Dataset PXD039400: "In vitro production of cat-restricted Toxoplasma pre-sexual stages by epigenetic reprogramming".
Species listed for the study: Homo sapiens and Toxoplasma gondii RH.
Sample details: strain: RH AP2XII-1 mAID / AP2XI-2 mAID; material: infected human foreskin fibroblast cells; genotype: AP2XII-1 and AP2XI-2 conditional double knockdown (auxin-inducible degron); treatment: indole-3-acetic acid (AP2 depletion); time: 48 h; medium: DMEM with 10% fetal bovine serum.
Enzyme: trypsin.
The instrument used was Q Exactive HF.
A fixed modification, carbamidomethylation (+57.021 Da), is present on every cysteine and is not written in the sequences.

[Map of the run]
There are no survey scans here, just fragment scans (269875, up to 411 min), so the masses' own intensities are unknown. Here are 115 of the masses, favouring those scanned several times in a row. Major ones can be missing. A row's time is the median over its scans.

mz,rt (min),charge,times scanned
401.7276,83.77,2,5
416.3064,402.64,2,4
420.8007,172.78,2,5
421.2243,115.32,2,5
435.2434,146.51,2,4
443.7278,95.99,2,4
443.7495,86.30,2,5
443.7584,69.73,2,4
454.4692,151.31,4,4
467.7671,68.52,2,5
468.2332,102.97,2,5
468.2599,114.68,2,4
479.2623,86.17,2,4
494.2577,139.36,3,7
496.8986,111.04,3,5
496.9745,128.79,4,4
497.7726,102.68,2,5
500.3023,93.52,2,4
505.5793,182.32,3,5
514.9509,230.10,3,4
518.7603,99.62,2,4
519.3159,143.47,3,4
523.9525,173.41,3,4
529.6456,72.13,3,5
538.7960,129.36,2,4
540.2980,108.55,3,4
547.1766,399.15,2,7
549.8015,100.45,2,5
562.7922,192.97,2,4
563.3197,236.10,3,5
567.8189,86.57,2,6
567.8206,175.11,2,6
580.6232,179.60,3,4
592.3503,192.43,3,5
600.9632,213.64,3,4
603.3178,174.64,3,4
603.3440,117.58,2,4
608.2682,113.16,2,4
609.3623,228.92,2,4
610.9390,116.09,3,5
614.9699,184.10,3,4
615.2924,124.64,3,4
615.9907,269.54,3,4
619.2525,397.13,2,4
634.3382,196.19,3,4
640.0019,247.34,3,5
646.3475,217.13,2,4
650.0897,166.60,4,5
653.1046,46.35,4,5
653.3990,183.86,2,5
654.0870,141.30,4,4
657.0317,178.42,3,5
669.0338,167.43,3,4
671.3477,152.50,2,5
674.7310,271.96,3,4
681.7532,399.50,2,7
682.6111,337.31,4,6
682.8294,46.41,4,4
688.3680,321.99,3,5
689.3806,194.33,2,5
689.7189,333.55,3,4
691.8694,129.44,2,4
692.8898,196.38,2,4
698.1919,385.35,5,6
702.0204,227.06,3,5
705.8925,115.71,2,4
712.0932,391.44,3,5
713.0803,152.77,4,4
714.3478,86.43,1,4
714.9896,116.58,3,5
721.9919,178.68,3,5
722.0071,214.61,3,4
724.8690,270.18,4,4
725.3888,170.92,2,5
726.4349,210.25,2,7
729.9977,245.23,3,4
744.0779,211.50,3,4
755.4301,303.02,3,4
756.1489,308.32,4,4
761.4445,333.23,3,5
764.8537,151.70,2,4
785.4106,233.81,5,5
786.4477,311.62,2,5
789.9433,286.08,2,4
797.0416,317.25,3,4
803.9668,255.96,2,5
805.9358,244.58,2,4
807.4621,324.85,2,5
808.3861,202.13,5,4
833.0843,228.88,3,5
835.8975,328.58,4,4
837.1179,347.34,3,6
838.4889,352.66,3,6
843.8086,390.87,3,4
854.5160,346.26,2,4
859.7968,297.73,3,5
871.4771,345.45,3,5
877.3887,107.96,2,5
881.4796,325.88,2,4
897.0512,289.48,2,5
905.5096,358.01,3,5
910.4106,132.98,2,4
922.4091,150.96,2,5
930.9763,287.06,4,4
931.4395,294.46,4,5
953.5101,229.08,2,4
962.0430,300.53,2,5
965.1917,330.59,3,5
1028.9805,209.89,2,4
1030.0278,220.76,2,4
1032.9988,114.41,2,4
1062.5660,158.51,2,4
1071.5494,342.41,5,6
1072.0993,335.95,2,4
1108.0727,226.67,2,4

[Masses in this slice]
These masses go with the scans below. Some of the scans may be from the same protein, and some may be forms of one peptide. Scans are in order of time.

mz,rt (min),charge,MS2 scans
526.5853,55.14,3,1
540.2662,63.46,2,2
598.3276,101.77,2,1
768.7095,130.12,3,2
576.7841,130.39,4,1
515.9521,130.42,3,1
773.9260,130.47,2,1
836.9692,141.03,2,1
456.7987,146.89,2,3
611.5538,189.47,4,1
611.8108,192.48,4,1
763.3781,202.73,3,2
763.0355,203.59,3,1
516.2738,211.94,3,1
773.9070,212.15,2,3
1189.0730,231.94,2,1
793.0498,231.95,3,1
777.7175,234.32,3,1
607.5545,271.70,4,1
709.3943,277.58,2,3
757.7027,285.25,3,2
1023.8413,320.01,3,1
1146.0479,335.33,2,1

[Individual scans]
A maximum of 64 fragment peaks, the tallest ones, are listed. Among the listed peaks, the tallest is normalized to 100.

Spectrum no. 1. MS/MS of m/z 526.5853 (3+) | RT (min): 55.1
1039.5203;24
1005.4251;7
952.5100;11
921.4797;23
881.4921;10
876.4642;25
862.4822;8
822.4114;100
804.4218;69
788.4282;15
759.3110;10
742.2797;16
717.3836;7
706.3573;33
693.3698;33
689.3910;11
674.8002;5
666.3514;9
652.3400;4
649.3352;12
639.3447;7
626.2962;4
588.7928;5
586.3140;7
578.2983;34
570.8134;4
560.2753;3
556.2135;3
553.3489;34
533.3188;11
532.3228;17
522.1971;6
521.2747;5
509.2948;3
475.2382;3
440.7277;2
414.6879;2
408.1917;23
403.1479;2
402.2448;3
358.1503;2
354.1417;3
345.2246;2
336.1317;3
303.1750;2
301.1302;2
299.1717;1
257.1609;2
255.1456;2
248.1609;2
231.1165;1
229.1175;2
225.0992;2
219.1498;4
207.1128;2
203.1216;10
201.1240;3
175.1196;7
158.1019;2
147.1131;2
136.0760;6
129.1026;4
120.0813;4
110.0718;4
Matches: {"ANESHYGLGAGICTK": 0.99}
Assignments: 578.2983 [y5] | 706.3573 [y7] | 876.4642 [y9] | 1039.5203 [y10] | 408.1917 [y3] | 742.2797 [b7-NH3] | 649.3352 [y6] | 759.3110 [b7] | 522.1971 [b5-NH3] | 136.0760 [immonium Y] | 521.2747 [y4] | 588.7928 [y11 2+] | 129.1026 [y1-H2O] | 110.0718 [immonium H] | 336.1317 [internal ESH-H2O] | 354.1417 [internal ESH] | 248.1609 [y2] | 147.1131 [y1] | 358.1503 [internal HYG] | 299.1717 [internal GLGA]

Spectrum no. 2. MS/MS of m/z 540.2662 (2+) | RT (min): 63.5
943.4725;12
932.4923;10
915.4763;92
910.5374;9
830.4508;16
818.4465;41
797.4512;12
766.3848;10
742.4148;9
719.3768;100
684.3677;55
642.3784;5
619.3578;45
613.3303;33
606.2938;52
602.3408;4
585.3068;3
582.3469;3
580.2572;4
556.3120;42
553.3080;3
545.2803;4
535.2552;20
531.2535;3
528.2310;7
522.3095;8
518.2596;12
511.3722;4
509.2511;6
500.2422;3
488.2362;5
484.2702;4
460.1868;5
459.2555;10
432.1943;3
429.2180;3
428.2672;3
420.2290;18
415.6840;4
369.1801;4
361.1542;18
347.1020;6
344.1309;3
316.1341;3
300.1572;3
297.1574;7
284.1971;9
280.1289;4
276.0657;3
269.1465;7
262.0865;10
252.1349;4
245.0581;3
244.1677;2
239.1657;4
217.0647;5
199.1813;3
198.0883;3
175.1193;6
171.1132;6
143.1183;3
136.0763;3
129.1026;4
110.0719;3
Matches: {"M(ox)NVLADCLK": 0.99}
Assignments: 719.3768 [y6] | 606.2938 [y5] | 818.4465 [y7] | 535.2552 [y4] | 361.1542 [b3] | 420.2290 [y3] | 262.0865 [b2] | 932.4923 [y8] | 284.1971 [internal VLA] | 297.1574 [b3-CH4SO] | 347.1020 [internal ADC] | 460.1868 [internal LADC] | 129.1026 [y1-H2O] | 545.2803 [b5] | 245.0581 [b2-NH3] | 198.0883 [b2-CH4SO] | 276.0657 [internal DC] | 300.1572 [internal LAD] | 344.1309 [b3-NH3]

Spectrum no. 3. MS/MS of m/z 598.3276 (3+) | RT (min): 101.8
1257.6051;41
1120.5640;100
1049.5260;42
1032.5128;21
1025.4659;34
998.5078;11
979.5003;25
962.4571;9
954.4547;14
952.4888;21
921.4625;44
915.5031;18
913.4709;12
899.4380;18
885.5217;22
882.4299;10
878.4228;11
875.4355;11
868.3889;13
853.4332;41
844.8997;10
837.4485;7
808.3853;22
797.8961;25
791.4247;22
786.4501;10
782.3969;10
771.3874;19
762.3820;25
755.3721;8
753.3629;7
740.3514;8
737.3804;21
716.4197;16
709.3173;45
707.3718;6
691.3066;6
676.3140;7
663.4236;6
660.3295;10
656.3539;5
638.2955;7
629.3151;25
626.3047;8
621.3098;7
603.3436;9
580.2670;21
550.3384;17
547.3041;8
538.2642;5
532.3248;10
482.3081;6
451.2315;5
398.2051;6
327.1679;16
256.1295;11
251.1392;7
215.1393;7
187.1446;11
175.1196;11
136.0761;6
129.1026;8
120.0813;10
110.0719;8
Matches: no peptide assigned
Several fragments fit a peptide of similar m/z: TSDEVHAQLVEEFER (3+, m/z 596.95): 175.1196 [y1] | 451.2315 [y3] | 709.3173 [y5] | 808.3853 [y6] | 921.4625 [y7] | 1049.5260 [y8] | 1120.5640 [y9]

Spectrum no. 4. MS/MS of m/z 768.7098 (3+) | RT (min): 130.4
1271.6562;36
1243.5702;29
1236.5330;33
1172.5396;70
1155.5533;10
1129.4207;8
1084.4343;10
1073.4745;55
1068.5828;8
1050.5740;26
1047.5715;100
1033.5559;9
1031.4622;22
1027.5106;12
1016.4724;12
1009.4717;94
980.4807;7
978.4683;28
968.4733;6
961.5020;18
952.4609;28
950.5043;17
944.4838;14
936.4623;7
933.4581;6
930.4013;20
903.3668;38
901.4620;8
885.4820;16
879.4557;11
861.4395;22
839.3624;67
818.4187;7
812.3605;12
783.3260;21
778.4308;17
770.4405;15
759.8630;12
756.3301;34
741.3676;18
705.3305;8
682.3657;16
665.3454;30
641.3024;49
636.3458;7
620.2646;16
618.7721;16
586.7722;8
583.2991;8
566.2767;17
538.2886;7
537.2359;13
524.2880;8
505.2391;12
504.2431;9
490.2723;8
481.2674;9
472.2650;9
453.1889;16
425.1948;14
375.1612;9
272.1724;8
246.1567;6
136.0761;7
Matches: {"QFGHLVLTTAYGIM(ox)DHEEAR": 0.90}
Assignments: 1009.4717 [y9-CH4SO] | 1172.5396 [y10-CH4SO] | 839.3624 [y7-CH4SO] | 1073.4745 [y9] | 641.3024 [y5] | 903.3668 [y7] | 1271.6562 [b12-NH3] | 756.3301 [y6] | 1236.5330 [y10] | 665.3454 [b6-NH3] | 1243.5702 [y11-CH4SO] | 1050.5740 [b10-H2O] | 778.4308 [b7-NH3] | 566.2767 [b5-NH3] | 453.1889 [b4-NH3] | 618.7721 [y10 2+] | 682.3657 [b6] | 537.2359 [y9 2+] | 505.2391 [y9-CH4SO 2+] | 504.2431 [y4] | 1068.5828 [b10] | 583.2991 [b5] | 586.7722 [y10-CH4SO 2+] | 490.2723 [b9-H2O 2+] | 136.0761 [immonium Y] | 246.1567 [y2]

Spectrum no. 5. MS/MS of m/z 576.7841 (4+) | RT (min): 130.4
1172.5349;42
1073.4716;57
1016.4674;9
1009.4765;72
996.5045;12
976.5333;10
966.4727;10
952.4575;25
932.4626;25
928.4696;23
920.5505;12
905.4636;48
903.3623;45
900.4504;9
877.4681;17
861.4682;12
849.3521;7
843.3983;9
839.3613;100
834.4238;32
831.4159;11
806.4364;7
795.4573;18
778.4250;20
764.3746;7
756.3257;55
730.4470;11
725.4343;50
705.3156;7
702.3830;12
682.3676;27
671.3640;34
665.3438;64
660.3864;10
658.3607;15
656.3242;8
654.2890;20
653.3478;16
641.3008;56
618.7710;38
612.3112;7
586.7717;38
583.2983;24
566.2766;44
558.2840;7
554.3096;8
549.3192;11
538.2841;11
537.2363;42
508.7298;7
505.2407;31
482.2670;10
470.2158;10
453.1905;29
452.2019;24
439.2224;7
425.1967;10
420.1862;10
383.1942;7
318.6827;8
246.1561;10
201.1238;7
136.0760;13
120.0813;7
Same neutral mass as scan 4, in a different charge state and at about the same time. Recurring here: that scan's b6, y2, y5, y6, y7, y9, y9 2+ and y10 2+.
Matches: {"QFGHLVLTTAYGIM(ox)DHEEAR": 0.99}
Assignments: 839.3613 [y7-CH4SO] | 1009.4765 [y9-CH4SO] | 665.3438 [b6-NH3] | 1073.4716 [y9] | 641.3008 [y5] | 756.3257 [y6] | 903.3623 [y7] | 566.2766 [b5-NH3] | 1172.5349 [y10-CH4SO] | 537.2363 [y9 2+] | 618.7710 [y10 2+] | 586.7717 [y10-CH4SO 2+] | 505.2407 [y9-CH4SO 2+] | 453.1905 [b4-NH3] | 682.3676 [b6] | 452.2019 [b4-H2O] | 583.2983 [b5] | 654.2890 [y11 2+] | 778.4250 [b7-NH3] | 795.4573 [b7] | 136.0760 [immonium Y] | 246.1561 [y2] | 470.2158 [b4] | 120.0813 [immonium F] | 612.3112 [y16 3+] | 508.7298 [y8 2+]

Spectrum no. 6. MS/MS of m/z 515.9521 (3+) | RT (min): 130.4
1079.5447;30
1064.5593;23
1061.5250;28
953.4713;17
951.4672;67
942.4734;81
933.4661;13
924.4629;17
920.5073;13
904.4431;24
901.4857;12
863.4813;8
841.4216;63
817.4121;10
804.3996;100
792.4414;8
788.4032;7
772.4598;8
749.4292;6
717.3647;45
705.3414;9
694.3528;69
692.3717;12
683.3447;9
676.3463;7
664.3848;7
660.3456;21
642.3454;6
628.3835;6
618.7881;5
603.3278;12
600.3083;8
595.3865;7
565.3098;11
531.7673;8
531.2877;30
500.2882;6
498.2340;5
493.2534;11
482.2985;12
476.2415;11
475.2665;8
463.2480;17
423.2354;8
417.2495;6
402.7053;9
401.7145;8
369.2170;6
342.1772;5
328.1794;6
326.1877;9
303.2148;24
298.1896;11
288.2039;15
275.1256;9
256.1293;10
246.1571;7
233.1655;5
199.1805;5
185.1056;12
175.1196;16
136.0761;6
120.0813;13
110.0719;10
Matches: {"SPALLLFSGGGAGDKR": 0.99}
Assignments: 804.3996 [y9] | 951.4672 [y10] | 717.3647 [y8] | 303.2148 [y2] | 1064.5593 [y11] | 660.3456 [y7] | 175.1196 [y1] | 120.0813 [immonium F] | 933.4661 [y10-H2O] | 482.2985 [b5] | 603.3278 [y6] | 476.2415 [y10 2+] | 256.1293 [b3] | 402.7053 [y9 2+] | 475.2665 [y4] | 595.3865 [b6] | 369.2170 [b4]
Further peaks fit a co-eluting peptide: IWYHTFYNELR (3+, m/z 514.59): 288.2039 [y2] | 417.2495 [y3] | 531.2877 [y4] | 694.3528 [y5] | 841.4216 [y6] | 942.4734 [y7]

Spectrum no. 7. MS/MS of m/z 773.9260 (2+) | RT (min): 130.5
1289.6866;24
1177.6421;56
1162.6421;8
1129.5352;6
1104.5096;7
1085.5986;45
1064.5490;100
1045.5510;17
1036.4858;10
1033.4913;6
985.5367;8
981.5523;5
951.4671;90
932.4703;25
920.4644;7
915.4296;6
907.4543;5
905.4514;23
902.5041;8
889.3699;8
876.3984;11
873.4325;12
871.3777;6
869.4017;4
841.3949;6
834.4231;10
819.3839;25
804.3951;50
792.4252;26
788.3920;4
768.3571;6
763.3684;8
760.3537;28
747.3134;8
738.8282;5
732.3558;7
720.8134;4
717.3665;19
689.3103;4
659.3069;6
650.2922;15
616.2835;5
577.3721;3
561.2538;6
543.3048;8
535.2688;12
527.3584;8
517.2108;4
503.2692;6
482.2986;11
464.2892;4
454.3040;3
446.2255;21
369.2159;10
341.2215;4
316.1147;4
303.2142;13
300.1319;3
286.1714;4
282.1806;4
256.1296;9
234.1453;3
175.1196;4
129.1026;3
Matches: {"SPALLLFSGGGAGDKR isolated at M+1": 0.99}
Assignments: 1064.5490 [y11] | 951.4671 [y10] | 1177.6421 [y12] | 804.3951 [y9] | 717.3665 [y8] | 303.2142 [y2] | 482.2986 [b5] | 369.2159 [b4] | 256.1296 [b3] | 282.1806 [internal PAL] | 341.2215 [a4] | 464.2892 [b5-H2O] | 175.1196 [y1] | 454.3040 [a5] | 577.3721 [b6-H2O]

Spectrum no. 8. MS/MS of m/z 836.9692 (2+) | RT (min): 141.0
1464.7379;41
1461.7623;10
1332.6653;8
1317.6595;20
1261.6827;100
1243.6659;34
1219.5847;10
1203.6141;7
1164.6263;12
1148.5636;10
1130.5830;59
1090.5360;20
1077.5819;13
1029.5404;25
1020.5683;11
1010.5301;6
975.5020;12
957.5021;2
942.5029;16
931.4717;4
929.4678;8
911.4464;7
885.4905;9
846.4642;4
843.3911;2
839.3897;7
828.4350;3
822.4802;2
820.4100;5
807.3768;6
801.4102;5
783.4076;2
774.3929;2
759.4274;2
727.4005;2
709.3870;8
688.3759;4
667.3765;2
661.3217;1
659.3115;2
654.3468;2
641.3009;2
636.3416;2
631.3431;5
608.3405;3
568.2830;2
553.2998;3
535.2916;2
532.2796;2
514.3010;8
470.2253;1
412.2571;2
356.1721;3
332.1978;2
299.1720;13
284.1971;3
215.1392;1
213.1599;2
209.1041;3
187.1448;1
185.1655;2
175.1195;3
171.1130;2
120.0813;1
Matches: {"VAQLPSGPTLTFQVSK": 0.99}
Assignments: 1261.6827 [y12] | 1243.6659 [y12-H2O] | 299.1720 [b3] | 1164.6263 [y11] | 1020.5683 [y9] | 709.3870 [y6] | 631.3431 [y12 2+] | 608.3405 [y5] | 553.2998 [internal PSGPTL] | 822.4802 [y7] | 171.1130 [b2] | 412.2571 [b4] | 636.3416 [b7-NH3] | 120.0813 [immonium F]
Further peaks fit a co-eluting peptide: AHFNLDESGVLSLDR (2+, m/z 836.92): 175.1195 [y1] | 209.1041 [b2] | 356.1721 [b3] | 846.4642 [y8] | 1090.5360 [y10] | 1203.6141 [y11] | 1317.6595 [y12] | 1464.7379 [y13]

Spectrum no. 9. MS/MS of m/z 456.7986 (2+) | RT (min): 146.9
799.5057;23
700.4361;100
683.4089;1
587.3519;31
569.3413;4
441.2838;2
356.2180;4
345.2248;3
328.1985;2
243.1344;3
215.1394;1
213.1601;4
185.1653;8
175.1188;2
Matches: {"IVIELLGR": 0.99}
Assignments: 700.4361 [y6] | 587.3519 [y5] | 799.5057 [y7] | 185.1653 [a2] | 569.3413 [y5-H2O] | 356.2180 [internal IEL] | 213.1601 [b2] | 345.2248 [y3] | 243.1344 [internal IE] | 328.1985 [y3-NH3] | 175.1188 [y1] | 441.2838 [y4-NH3] | 215.1394 [internal IE-CO] | 683.4089 [y6-NH3]

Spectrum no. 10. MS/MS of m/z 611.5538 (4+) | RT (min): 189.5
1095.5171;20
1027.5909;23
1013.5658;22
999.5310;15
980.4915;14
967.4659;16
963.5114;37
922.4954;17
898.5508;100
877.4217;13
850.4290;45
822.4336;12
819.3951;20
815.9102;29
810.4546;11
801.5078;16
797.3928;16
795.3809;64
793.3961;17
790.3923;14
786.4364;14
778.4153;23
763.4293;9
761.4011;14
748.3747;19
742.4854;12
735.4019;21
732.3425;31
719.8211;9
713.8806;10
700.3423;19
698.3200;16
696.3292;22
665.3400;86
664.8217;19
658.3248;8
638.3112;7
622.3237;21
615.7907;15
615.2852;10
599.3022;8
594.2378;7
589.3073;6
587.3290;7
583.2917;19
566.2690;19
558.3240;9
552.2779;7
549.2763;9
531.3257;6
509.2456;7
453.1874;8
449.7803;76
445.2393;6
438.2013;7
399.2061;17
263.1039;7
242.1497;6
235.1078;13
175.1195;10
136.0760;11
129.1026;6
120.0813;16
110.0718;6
Matches: {"(pyro)-QFGHLVLTTAYGIM(ox)DHEEARR": 0.90}
Assignments: 665.3400 [b6] | 963.5114 [b9-NH3] | 732.3425 [y12 2+] | 778.4153 [b7] | 566.2690 [b5] | 583.2917 [y10-CH4SO 2+] | 700.3423 [y12-CH4SO 2+] | 399.2061 [y6 2+] | 120.0813 [immonium F] | 797.3928 [y6] | 615.7907 [y10 2+ isotope] | 761.4011 [b7-NH3] | 136.0760 [immonium Y] | 615.2852 [y10 2+] | 175.1195 [y1] | 599.3022 [b11-NH3 2+] | 453.1874 [b4] | 638.3112 [b17 3+] | 110.0718 [immonium H]

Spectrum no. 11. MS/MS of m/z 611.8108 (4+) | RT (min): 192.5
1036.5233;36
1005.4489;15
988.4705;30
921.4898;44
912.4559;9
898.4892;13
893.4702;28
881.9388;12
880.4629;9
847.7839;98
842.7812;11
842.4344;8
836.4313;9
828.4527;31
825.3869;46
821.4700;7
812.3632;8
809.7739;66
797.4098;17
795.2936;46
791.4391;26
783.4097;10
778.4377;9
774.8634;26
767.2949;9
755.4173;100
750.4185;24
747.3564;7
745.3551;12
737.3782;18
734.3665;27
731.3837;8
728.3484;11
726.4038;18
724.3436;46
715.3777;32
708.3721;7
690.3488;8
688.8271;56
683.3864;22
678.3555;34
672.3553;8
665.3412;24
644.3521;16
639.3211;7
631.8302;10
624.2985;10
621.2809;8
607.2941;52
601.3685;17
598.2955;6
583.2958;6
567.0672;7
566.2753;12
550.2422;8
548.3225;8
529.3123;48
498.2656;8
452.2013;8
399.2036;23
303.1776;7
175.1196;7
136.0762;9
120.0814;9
Compared with scan 10, this peptide measures about 1.03 Da heavier. The peaks in common include scan 10's y1, y6 and y6 2+.
Matches: {"QFGHLVLTTAYGIMDHEEARR": 0.90}
Assignments: 688.8271 [y11 2+] | 607.2941 [y10 2+] | 724.3436 [y12 2+] | 825.3869 [y14 2+] | 774.8634 [y13 2+] | 665.3412 [b6-NH3] | 399.2036 [y6 2+] | 797.4098 [y6] | 566.2753 [b5-NH3] | 881.9388 [y15 2+] | 136.0762 [immonium Y] | 778.4377 [b7-NH3] | 120.0814 [immonium F] | 452.2013 [b4-H2O] | 175.1196 [y1] | 583.2958 [b5] | 598.2955 [y10-H2O 2+]

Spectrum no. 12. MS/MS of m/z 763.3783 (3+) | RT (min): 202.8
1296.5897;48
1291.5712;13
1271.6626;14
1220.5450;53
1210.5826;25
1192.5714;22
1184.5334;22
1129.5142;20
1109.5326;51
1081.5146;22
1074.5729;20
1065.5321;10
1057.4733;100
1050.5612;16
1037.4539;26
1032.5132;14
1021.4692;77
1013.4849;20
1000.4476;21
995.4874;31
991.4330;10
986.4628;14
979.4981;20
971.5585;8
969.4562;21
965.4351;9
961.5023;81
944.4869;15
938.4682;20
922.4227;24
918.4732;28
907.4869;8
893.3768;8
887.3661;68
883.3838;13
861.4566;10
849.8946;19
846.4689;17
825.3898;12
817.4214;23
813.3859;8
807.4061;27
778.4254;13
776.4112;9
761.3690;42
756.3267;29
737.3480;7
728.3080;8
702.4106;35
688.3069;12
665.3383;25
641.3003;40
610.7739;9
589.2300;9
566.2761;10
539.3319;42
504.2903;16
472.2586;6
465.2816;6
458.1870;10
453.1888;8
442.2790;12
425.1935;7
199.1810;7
Against scan 5, this peptide measures about 15.99 Da lighter. Shared peaks include that scan's y5 and y6. Moved by the same mass, divided by the ion's charge: scan 5's y7 to 887.3661, y9 to 1057.4733, y10 2+ to 610.7739.
Matches: {"QFGHLVLTTAYGIMDHEEAR": 0.90}
Assignments: 1057.4733 [y9] | 887.3661 [y7] | 1220.5450 [y10] | 641.3003 [y5] | 756.3267 [y6] | 665.3383 [b6-NH3] | 1000.4476 [y8] | 1291.5712 [y11] | 778.4254 [b7-NH3] | 688.3069 [y12-NH3 2+] | 566.2761 [b5-NH3] | 610.7739 [y10 2+] | 453.1888 [b4-NH3]

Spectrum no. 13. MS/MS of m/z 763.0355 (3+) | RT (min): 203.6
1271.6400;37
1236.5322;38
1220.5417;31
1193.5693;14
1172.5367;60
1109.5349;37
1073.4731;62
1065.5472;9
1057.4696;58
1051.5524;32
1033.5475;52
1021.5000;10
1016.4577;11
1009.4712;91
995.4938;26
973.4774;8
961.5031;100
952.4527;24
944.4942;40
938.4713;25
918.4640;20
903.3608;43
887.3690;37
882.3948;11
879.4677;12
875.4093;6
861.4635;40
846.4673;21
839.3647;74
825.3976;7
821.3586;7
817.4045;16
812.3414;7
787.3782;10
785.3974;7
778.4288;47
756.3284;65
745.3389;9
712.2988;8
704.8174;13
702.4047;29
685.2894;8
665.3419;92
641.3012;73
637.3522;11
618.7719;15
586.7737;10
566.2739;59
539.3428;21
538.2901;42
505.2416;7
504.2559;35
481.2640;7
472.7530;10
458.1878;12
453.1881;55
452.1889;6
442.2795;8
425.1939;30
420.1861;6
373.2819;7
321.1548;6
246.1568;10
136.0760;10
Against scan 5, the neutral mass is about 17.02 Da lighter. The peaks in common include that scan's y2, y5, y6, y7, y9 and y10 2+. Shifted by that mass: that scan's b4 to 453.1881, b5 to 566.2739, b6 to 665.3419, b7 to 778.4288.
Matches: {"(pyro)-QFGHLVLTTAYGIM(ox)DHEEAR": 0.99}
Assignments: 665.3419 [b6] | 1009.4712 [y9-CH4SO] | 839.3647 [y7-CH4SO] | 641.3012 [y5] | 756.3284 [y6] | 1073.4731 [y9] | 1172.5367 [y10-CH4SO] | 566.2739 [b5] | 453.1881 [b4] | 1033.5475 [b10-H2O] | 778.4288 [b7] | 903.3608 [y7] | 861.4635 [b8-H2O] | 1236.5322 [y10] | 1271.6400 [b12] | 1051.5524 [b10] | 425.1939 [a4] | 952.4527 [y8-CH4SO] | 618.7719 [y10 2+] | 704.8174 [y12 2+] | 879.4677 [b8] | 1016.4577 [y8] | 246.1568 [y2] | 586.7737 [y10-CH4SO 2+] | 136.0760 [immonium Y] | 321.1548 [y5 2+] | 420.1861 [y7-CH4SO 2+] | 452.1889 [y7 2+]

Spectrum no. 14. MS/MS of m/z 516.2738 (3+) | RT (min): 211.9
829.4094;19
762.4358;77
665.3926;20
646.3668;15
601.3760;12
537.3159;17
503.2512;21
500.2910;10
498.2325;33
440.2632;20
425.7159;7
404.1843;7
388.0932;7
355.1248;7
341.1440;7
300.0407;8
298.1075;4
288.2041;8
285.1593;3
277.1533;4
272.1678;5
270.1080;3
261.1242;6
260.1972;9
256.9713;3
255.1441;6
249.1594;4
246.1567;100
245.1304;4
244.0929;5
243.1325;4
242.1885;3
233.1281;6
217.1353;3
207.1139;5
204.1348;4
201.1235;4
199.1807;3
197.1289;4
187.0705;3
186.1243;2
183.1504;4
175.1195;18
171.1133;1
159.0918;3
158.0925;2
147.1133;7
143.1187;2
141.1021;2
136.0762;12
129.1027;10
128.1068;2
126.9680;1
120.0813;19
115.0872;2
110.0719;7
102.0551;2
Matches: {"EGGEEGLLPYLEIK": 0.90}
Assignments: 762.4358 [y6] | 503.2512 [internal PYLE] | 665.3926 [y5] | 136.0762 [immonium Y] | 129.1027 [y1-H2O] | 260.1972 [y2] | 355.1248 [b4-H2O] | 147.1133 [y1] | 244.0929 [b3] | 187.0705 [b2] | 242.1885 [y2-H2O] | 102.0551 [a1]

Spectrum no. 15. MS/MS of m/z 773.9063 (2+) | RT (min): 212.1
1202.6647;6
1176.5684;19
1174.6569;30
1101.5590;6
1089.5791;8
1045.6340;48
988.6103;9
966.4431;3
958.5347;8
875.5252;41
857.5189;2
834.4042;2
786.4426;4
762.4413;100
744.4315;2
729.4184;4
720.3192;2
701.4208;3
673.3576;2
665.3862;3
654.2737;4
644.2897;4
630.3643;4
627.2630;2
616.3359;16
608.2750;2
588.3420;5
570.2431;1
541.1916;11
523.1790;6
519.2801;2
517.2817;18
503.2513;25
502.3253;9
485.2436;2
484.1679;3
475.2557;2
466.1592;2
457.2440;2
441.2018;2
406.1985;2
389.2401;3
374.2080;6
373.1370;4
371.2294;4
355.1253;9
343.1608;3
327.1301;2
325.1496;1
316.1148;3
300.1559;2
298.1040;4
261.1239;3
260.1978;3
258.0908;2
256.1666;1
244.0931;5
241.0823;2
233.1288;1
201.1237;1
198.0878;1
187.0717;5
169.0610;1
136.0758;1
Same neutral mass as scan 14, in a different charge state and at about the same time. Shared peaks include scan 14's b2, b3, y2, y5 and y6.
Matches: {"EGGEEGLLPYLEIK": 0.99}
Assignments: 762.4413 [y6] | 1045.6340 [y9] | 875.5252 [y7] | 503.2513 [internal PYLE] | 616.3359 [internal PYLEI] | 541.1916 [b6-H2O] | 988.6103 [y8] | 502.3253 [y4] | 355.1253 [b4-H2O] | 374.2080 [internal LPY] | 187.0717 [b2] | 244.0931 [b3] | 298.1040 [internal GEE-H2O] | 371.2294 [y3-H2O] | 654.2737 [b7-H2O] | 373.1370 [b4] | 261.1239 [internal PY] | 389.2401 [y3] | 665.3862 [y5] | 260.1978 [y2] | 316.1148 [internal GEE] | 484.1679 [b5-H2O] | 744.4315 [y6-H2O] | 857.5189 [y7-H2O] | 406.1985 [internal YLE] | 519.2801 [internal YLEI] | 300.1559 [internal EGL] | 169.0610 [b2-H2O] | 233.1288 [internal PY-CO] | 136.0758 [immonium Y]

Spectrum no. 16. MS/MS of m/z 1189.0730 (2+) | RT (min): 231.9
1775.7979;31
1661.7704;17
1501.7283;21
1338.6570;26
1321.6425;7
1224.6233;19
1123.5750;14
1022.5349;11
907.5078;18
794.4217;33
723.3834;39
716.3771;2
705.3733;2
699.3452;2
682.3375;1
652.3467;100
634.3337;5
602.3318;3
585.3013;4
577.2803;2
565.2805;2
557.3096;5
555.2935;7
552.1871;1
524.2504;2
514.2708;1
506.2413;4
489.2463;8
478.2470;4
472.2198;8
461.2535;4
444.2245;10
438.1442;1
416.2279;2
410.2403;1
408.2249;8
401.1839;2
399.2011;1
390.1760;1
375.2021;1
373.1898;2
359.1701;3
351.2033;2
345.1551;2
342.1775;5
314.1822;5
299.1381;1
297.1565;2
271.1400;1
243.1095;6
Matches: {"AGNVFINCYNTTDIAAPFGGFK": 0.99}
Assignments: 652.3467 [y6] | 723.3834 [y7] | 794.4217 [y8] | 1775.7979 [y16] | 1338.6570 [y13] | 1501.7283 [y14] | 1224.6233 [y12] | 907.5078 [y9] | 1661.7704 [y15] | 1123.5750 [y11] | 1022.5349 [y10] | 408.2249 [y4] | 472.2198 [b5-NH3] | 489.2463 [b5] | 1321.6425 [y13-NH3] | 555.2935 [y5] | 243.1095 [b3] | 314.1822 [a4] | 342.1775 [b4] | 506.2413 [internal PFGGF] | 585.3013 [b6-NH3] | 461.2535 [a5] | 359.1701 [internal PFGG] | 602.3318 [b6] | 699.3452 [b7-NH3] | 716.3771 [b7] | 351.2033 [y3] | 373.1898 [internal APFG] | 438.1442 [internal NCY] | 271.1400 [internal GNV] | 552.1871 [internal NCYN] | 375.2021 [internal FIN]

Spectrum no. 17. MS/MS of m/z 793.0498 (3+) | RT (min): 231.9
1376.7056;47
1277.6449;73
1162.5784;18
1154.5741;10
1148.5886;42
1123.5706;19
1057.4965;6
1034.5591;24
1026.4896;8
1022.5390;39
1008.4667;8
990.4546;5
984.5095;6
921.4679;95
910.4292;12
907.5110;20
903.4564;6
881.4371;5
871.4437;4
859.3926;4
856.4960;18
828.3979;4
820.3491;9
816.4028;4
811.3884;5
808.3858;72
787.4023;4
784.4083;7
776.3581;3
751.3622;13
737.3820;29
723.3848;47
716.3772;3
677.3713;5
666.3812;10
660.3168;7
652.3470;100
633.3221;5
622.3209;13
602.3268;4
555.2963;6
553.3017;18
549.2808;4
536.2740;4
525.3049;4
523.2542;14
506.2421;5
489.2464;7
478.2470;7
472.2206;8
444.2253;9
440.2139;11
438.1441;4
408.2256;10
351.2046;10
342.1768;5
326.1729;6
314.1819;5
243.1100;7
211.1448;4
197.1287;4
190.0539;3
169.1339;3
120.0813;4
The same neutral mass as scan 16, at another charge and at about the same time. Recurring here: scan 16's y3, y4, y5, y6, y7, y9, y10 and y11.
Matches: {"AGNVFINCYNTTDIAAPFGGFK": 0.99}
Assignments: 652.3470 [y6] | 723.3848 [y7] | 1022.5390 [y10] | 907.5110 [y9] | 1123.5706 [y11] | 751.3622 [y14 2+] | 351.2046 [y3] | 408.2256 [y4] | 472.2206 [b5-NH3] | 489.2464 [b5] | 243.1100 [b3] | 555.2963 [y5] | 314.1819 [a4] | 342.1768 [b4] | 506.2421 [internal PFGGF] | 859.3926 [b8-NH3] | 120.0813 [immonium F] | 602.3268 [b6] | 438.1441 [internal NCY] | 716.3772 [b7]
Further peaks fit a co-eluting peptide: IPVENILGEVGDGFK (2+, m/z 793.93): 211.1448 [b2] | 523.2542 [y5] | 553.3017 [b5] | 622.3209 [y6] | 666.3812 [b6] | 808.3858 [y8] | 921.4679 [y9] | 1034.5591 [y10] | 1277.6449 [y12] | 1376.7056 [y13]

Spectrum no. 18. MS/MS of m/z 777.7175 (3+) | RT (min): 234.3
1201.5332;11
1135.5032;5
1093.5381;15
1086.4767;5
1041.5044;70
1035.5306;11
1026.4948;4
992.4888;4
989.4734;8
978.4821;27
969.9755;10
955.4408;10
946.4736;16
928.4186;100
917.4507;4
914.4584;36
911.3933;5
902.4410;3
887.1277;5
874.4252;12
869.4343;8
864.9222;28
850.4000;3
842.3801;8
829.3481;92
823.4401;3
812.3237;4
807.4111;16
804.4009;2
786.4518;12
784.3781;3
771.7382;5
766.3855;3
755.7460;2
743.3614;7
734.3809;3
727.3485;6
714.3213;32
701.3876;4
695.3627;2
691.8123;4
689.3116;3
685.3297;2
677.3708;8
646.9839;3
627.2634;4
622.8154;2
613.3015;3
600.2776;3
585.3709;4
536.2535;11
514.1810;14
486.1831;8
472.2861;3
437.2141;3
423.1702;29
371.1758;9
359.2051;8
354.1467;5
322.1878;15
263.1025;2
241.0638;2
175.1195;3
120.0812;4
Matches: {"FDIQVDKIEQFCSNLLPSR + a sodium ion in place of a proton (+21.982 Da) (site open)": 0.90}
Assignments: 914.4584 [y15 2+] | 864.9222 [y14 2+] | 978.4821 [y16 2+] | 946.4736 [y8] | 807.4111 [y13 2+] | 1093.5381 [y9] | 786.4518 [y7] | 969.9755 [y16-NH3 2+] | 359.2051 [y3] | 743.3614 [y12 2+] | 1026.4948 [b17-H2O 2+] | 585.3709 [y5] | 120.0812 [immonium F] | 472.2861 [y4] | 175.1195 [y1] | 263.1025 [b2]

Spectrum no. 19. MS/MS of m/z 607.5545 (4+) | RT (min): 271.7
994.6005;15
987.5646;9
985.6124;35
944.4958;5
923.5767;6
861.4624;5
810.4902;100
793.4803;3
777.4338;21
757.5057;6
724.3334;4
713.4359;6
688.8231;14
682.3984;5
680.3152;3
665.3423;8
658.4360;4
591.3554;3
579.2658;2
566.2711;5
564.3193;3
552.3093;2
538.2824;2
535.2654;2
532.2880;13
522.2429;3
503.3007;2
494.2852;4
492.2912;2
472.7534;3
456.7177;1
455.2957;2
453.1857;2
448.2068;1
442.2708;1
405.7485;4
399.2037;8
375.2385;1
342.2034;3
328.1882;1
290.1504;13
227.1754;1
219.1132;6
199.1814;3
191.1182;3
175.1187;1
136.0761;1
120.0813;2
Against scan 10, the neutral mass is about 16.00 Da lighter. The peaks in common include that scan's b4, b5, b6, y1 and y6 2+. Shifted by that mass, divided by the ion's charge: that scan's y12 2+ to 724.3334.
Matches: {"(pyro)-QFGHLVLTTAYGIMDHEEARR": 0.90}
Assignments: 688.8231 [y11 2+] | 665.3423 [b6] | 399.2037 [y6 2+] | 566.2711 [b5] | 861.4624 [b8-H2O] | 724.3334 [y12 2+] | 680.3152 [y11-NH3 2+] | 522.2429 [y8 2+] | 120.0813 [immonium F] | 453.1857 [b4] | 456.7177 [y7 2+] | 175.1187 [y1] | 448.2068 [y7-NH3 2+] | 136.0761 [immonium Y]
Further peaks fit a co-eluting peptide: AFALPPLWGLK (2+, m/z 606.86): 219.1132 [b2] | 290.1504 [b3] | 503.3007 [y4] | 713.4359 [y6] | 810.4902 [y7] | 994.6005 [y9]

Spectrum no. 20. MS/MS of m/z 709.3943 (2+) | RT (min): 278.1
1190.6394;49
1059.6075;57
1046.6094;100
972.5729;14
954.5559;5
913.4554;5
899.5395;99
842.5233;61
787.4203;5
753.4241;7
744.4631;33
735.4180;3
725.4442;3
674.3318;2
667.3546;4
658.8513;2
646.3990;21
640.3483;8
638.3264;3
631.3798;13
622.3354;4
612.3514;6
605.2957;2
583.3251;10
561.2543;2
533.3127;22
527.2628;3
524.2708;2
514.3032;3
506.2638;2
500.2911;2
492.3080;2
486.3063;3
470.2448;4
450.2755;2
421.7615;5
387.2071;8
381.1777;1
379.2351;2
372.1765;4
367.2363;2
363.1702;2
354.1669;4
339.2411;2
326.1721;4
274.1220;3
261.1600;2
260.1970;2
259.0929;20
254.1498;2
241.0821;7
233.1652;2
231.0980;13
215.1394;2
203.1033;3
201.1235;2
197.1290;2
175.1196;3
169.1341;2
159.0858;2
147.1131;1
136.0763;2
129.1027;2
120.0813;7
Matches: {"EEIFGPVICLLK": 0.99}
Assignments: 1046.6094 [y9] | 899.5395 [y8] | 842.5233 [y7] | 533.3127 [y4] | 646.3990 [y5] | 259.0929 [b2] | 231.0980 [a2] | 583.3251 [internal PVICL] | 387.2071 [internal ICL] | 120.0813 [immonium F] | 241.0821 [b2-H2O] | 421.7615 [y7 2+] | 470.2448 [internal PVIC] | 372.1765 [b3] | 354.1669 [b3-H2O] | 274.1220 [internal IC] | 197.1290 [internal PV] | 233.1652 [internal IF-CO] | 500.2911 [internal ICLL] | 129.1027 [y1-H2O] | 260.1970 [y2] | 169.1341 [internal PV-CO] | 450.2755 [y8 2+] | 367.2363 [internal GPVI] | 254.1498 [internal GPV] | 261.1600 [internal IF] | 147.1131 [y1]

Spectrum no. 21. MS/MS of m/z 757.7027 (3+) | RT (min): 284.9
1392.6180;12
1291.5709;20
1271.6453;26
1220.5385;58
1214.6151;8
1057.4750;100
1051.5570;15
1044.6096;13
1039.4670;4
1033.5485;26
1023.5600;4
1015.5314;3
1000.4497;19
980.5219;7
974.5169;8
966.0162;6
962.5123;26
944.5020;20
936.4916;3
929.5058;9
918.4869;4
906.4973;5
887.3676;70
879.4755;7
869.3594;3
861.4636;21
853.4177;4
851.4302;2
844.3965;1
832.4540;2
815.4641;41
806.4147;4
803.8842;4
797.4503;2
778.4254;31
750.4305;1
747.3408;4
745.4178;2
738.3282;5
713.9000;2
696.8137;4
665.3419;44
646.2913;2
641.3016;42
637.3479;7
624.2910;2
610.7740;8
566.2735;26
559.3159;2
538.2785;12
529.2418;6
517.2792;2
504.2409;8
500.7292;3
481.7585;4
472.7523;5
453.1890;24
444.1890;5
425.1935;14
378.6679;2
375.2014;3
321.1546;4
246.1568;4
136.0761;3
Relative to scan 13, this peptide measures about 16.00 Da lighter. The peaks in common include that scan's b6, b7, b8, b10, b12, y2, y5 and y5 2+. Shifted by that mass, divided by the ion's charge: that scan's y7 to 887.3676, y7 2+ to 444.1890, y8 to 1000.4497, y9 to 1057.4750, y10 to 1220.5385.
Matches: {"(pyro)-QFGHLVLTTAYGIMDHEEAR": 0.99}
Assignments: 1057.4750 [y9] | 887.3676 [y7] | 1220.5385 [y10] | 665.3419 [b6] | 641.3016 [y5] | 778.4254 [b7] | 566.2735 [b5] | 1033.5485 [b10-H2O] | 962.5123 [b9-H2O] | 1271.6453 [b12] | 453.1890 [b4] | 861.4636 [b8-H2O] | 1291.5709 [y11] | 1000.4497 [y8] | 1051.5570 [b10] | 425.1935 [a4] | 538.2785 [a5] | 1392.6180 [y12] | 504.2409 [y4] | 610.7740 [y10 2+] | 1214.6151 [b11] | 637.3479 [a6] | 879.4755 [b8] | 980.5219 [b9] | 529.2418 [y9 2+] | 444.1890 [y7 2+] | 747.3408 [y13 2+] | 481.7585 [b9-H2O 2+] | 803.8842 [y14 2+] | 1039.4670 [y9-H2O] | 1023.5600 [a10] | 321.1546 [y5 2+] | 246.1568 [y2] | 853.4177 [y15 2+] | 696.8137 [y12 2+] | 375.2014 [y3] | 136.0761 [immonium Y] | 869.3594 [y7-H2O] | 500.7292 [y8 2+] | 646.2913 [y11 2+] | 378.6679 [y6 2+] | 517.2792 [b10-H2O 2+] | 750.4305 [a7]

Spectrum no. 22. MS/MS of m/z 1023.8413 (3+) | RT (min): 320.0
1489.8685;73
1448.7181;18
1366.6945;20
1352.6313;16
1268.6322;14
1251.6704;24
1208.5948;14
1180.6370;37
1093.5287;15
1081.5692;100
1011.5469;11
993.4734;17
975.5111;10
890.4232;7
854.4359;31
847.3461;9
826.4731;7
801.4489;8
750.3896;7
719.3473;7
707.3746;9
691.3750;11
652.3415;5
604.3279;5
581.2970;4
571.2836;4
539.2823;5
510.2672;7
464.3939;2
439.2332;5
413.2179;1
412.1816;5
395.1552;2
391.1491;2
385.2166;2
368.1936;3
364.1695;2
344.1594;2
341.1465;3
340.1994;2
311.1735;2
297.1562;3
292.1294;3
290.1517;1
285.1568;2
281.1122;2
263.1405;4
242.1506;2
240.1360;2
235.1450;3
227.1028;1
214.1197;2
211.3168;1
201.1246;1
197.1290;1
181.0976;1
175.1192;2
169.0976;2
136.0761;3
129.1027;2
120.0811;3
Matches: no peptide assigned

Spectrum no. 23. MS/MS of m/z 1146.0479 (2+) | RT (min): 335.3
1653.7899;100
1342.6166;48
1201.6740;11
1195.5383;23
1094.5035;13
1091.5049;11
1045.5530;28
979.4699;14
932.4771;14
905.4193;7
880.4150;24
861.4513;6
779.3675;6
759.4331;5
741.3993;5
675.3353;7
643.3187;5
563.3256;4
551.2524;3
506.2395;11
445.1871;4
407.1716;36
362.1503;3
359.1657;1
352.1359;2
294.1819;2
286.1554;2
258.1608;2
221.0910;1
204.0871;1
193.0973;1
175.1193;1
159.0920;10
Matches: {"GYWVMPTIFTDVSDDMTIAK isolated at M+1": 0.99}
Assignments: 1653.7899 [y15] | 1342.6166 [y12] | 407.1716 [b3] | 880.4150 [y8] | 1195.5383 [y11] | 979.4699 [y9] | 1094.5035 [y10] | 506.2395 [b4] | 159.0920 [immonium W] | 675.3353 [internal PTIFTD] | 563.3256 [y5] | 258.1608 [internal WV-CO] | 286.1554 [internal WV] | 193.0973 [a2] | 221.0910 [b2]

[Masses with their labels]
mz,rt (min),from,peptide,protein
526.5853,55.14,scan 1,ANESHYGLGAGICTK,"Aldehyde dehydrogenase, putative (A0A0F7UU84)"
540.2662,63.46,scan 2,M(ox)NVLADCLK,Ribosomal protein RPS15A (A0A125YJX3)
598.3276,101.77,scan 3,unknown,-
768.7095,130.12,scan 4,QFGHLVLTTAYGIM(ox)DHEEAR,Ribosomal protein RPS15A (A0A125YJX3)
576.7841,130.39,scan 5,QFGHLVLTTAYGIM(ox)DHEEAR,Ribosomal protein RPS15A (A0A125YJX3)
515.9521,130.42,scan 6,SPALLLFSGGGAGDKR,Brix domain-containing protein (A0A7J6K5E1)
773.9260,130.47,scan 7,SPALLLFSGGGAGDKR isolated at M+1,Brix domain-containing protein (A0A7J6K5E1)
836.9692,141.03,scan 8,VAQLPSGPTLTFQVSK,Brix domain-containing protein (A0A7J6K5E1)
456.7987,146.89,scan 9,IVIELLGR,Ribosomal protein RPS15A (A0A125YJX3)
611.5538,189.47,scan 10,(pyro)-QFGHLVLTTAYGIM(ox)DHEEARR,Ribosomal protein RPS15A (A0A125YJX3)
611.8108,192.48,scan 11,QFGHLVLTTAYGIMDHEEARR,Ribosomal protein RPS15A (A0A125YJX3)
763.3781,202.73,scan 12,QFGHLVLTTAYGIMDHEEAR,Ribosomal protein RPS15A (A0A125YJX3)
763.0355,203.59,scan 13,(pyro)-QFGHLVLTTAYGIM(ox)DHEEAR,Ribosomal protein RPS15A (A0A125YJX3)
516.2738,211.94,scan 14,EGGEEGLLPYLEIK,"Aldehyde dehydrogenase, putative (A0A0F7UU84)"
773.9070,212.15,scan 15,EGGEEGLLPYLEIK,"Aldehyde dehydrogenase, putative (A0A0F7UU84)"
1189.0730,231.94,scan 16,AGNVFINCYNTTDIAAPFGGFK,"Aldehyde dehydrogenase, putative (A0A0F7UU84)"
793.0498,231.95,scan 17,AGNVFINCYNTTDIAAPFGGFK,"Aldehyde dehydrogenase, putative (A0A0F7UU84)"
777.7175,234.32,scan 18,FDIQVDKIEQFCSNLLPSR with a sodium ion in place of a proton (+21.982 Da); the site is not settled,Ribosomal protein RPS15A (A0A125YJX3)
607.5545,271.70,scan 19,(pyro)-QFGHLVLTTAYGIMDHEEARR,Ribosomal protein RPS15A (A0A125YJX3)
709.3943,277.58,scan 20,EEIFGPVICLLK,"Aldehyde dehydrogenase, putative (A0A0F7UU84)"
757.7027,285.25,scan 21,(pyro)-QFGHLVLTTAYGIMDHEEAR,Ribosomal protein RPS15A (A0A125YJX3)
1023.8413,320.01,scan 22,unknown,-
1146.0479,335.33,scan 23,GYWVMPTIFTDVSDDMTIAK isolated at M+1,"Aldehyde dehydrogenase, putative (A0A0F7UU84)"

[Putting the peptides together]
- Scans 1, 14, 15, 16, 17, 20 and 23: 5 peptides of Aldehyde dehydrogenase, putative (BN1205_052905, A0A0F7UU84, Toxoplasma gondii). These scans cover residues 460-491, 502-516, 530-551 and 558-571 of its 589 residues.
- Scans 2, 4, 5, 9, 10, 11, 12, 13, 18, 19 and 21: 5 peptides of Ribosomal protein RPS15A (TGVEG_234450, A0A125YJX3, Toxoplasma gondii). These scans cover residues 105-113, 162-169 and 180-219 of its 231 residues.
- Scans 6, 7 and 8: 2 peptides of Brix domain-containing protein (TGRH88_078210, A0A7J6K5E1, Toxoplasma gondii). These scans cover residues 106-121 and 145-160 of its 673 residues.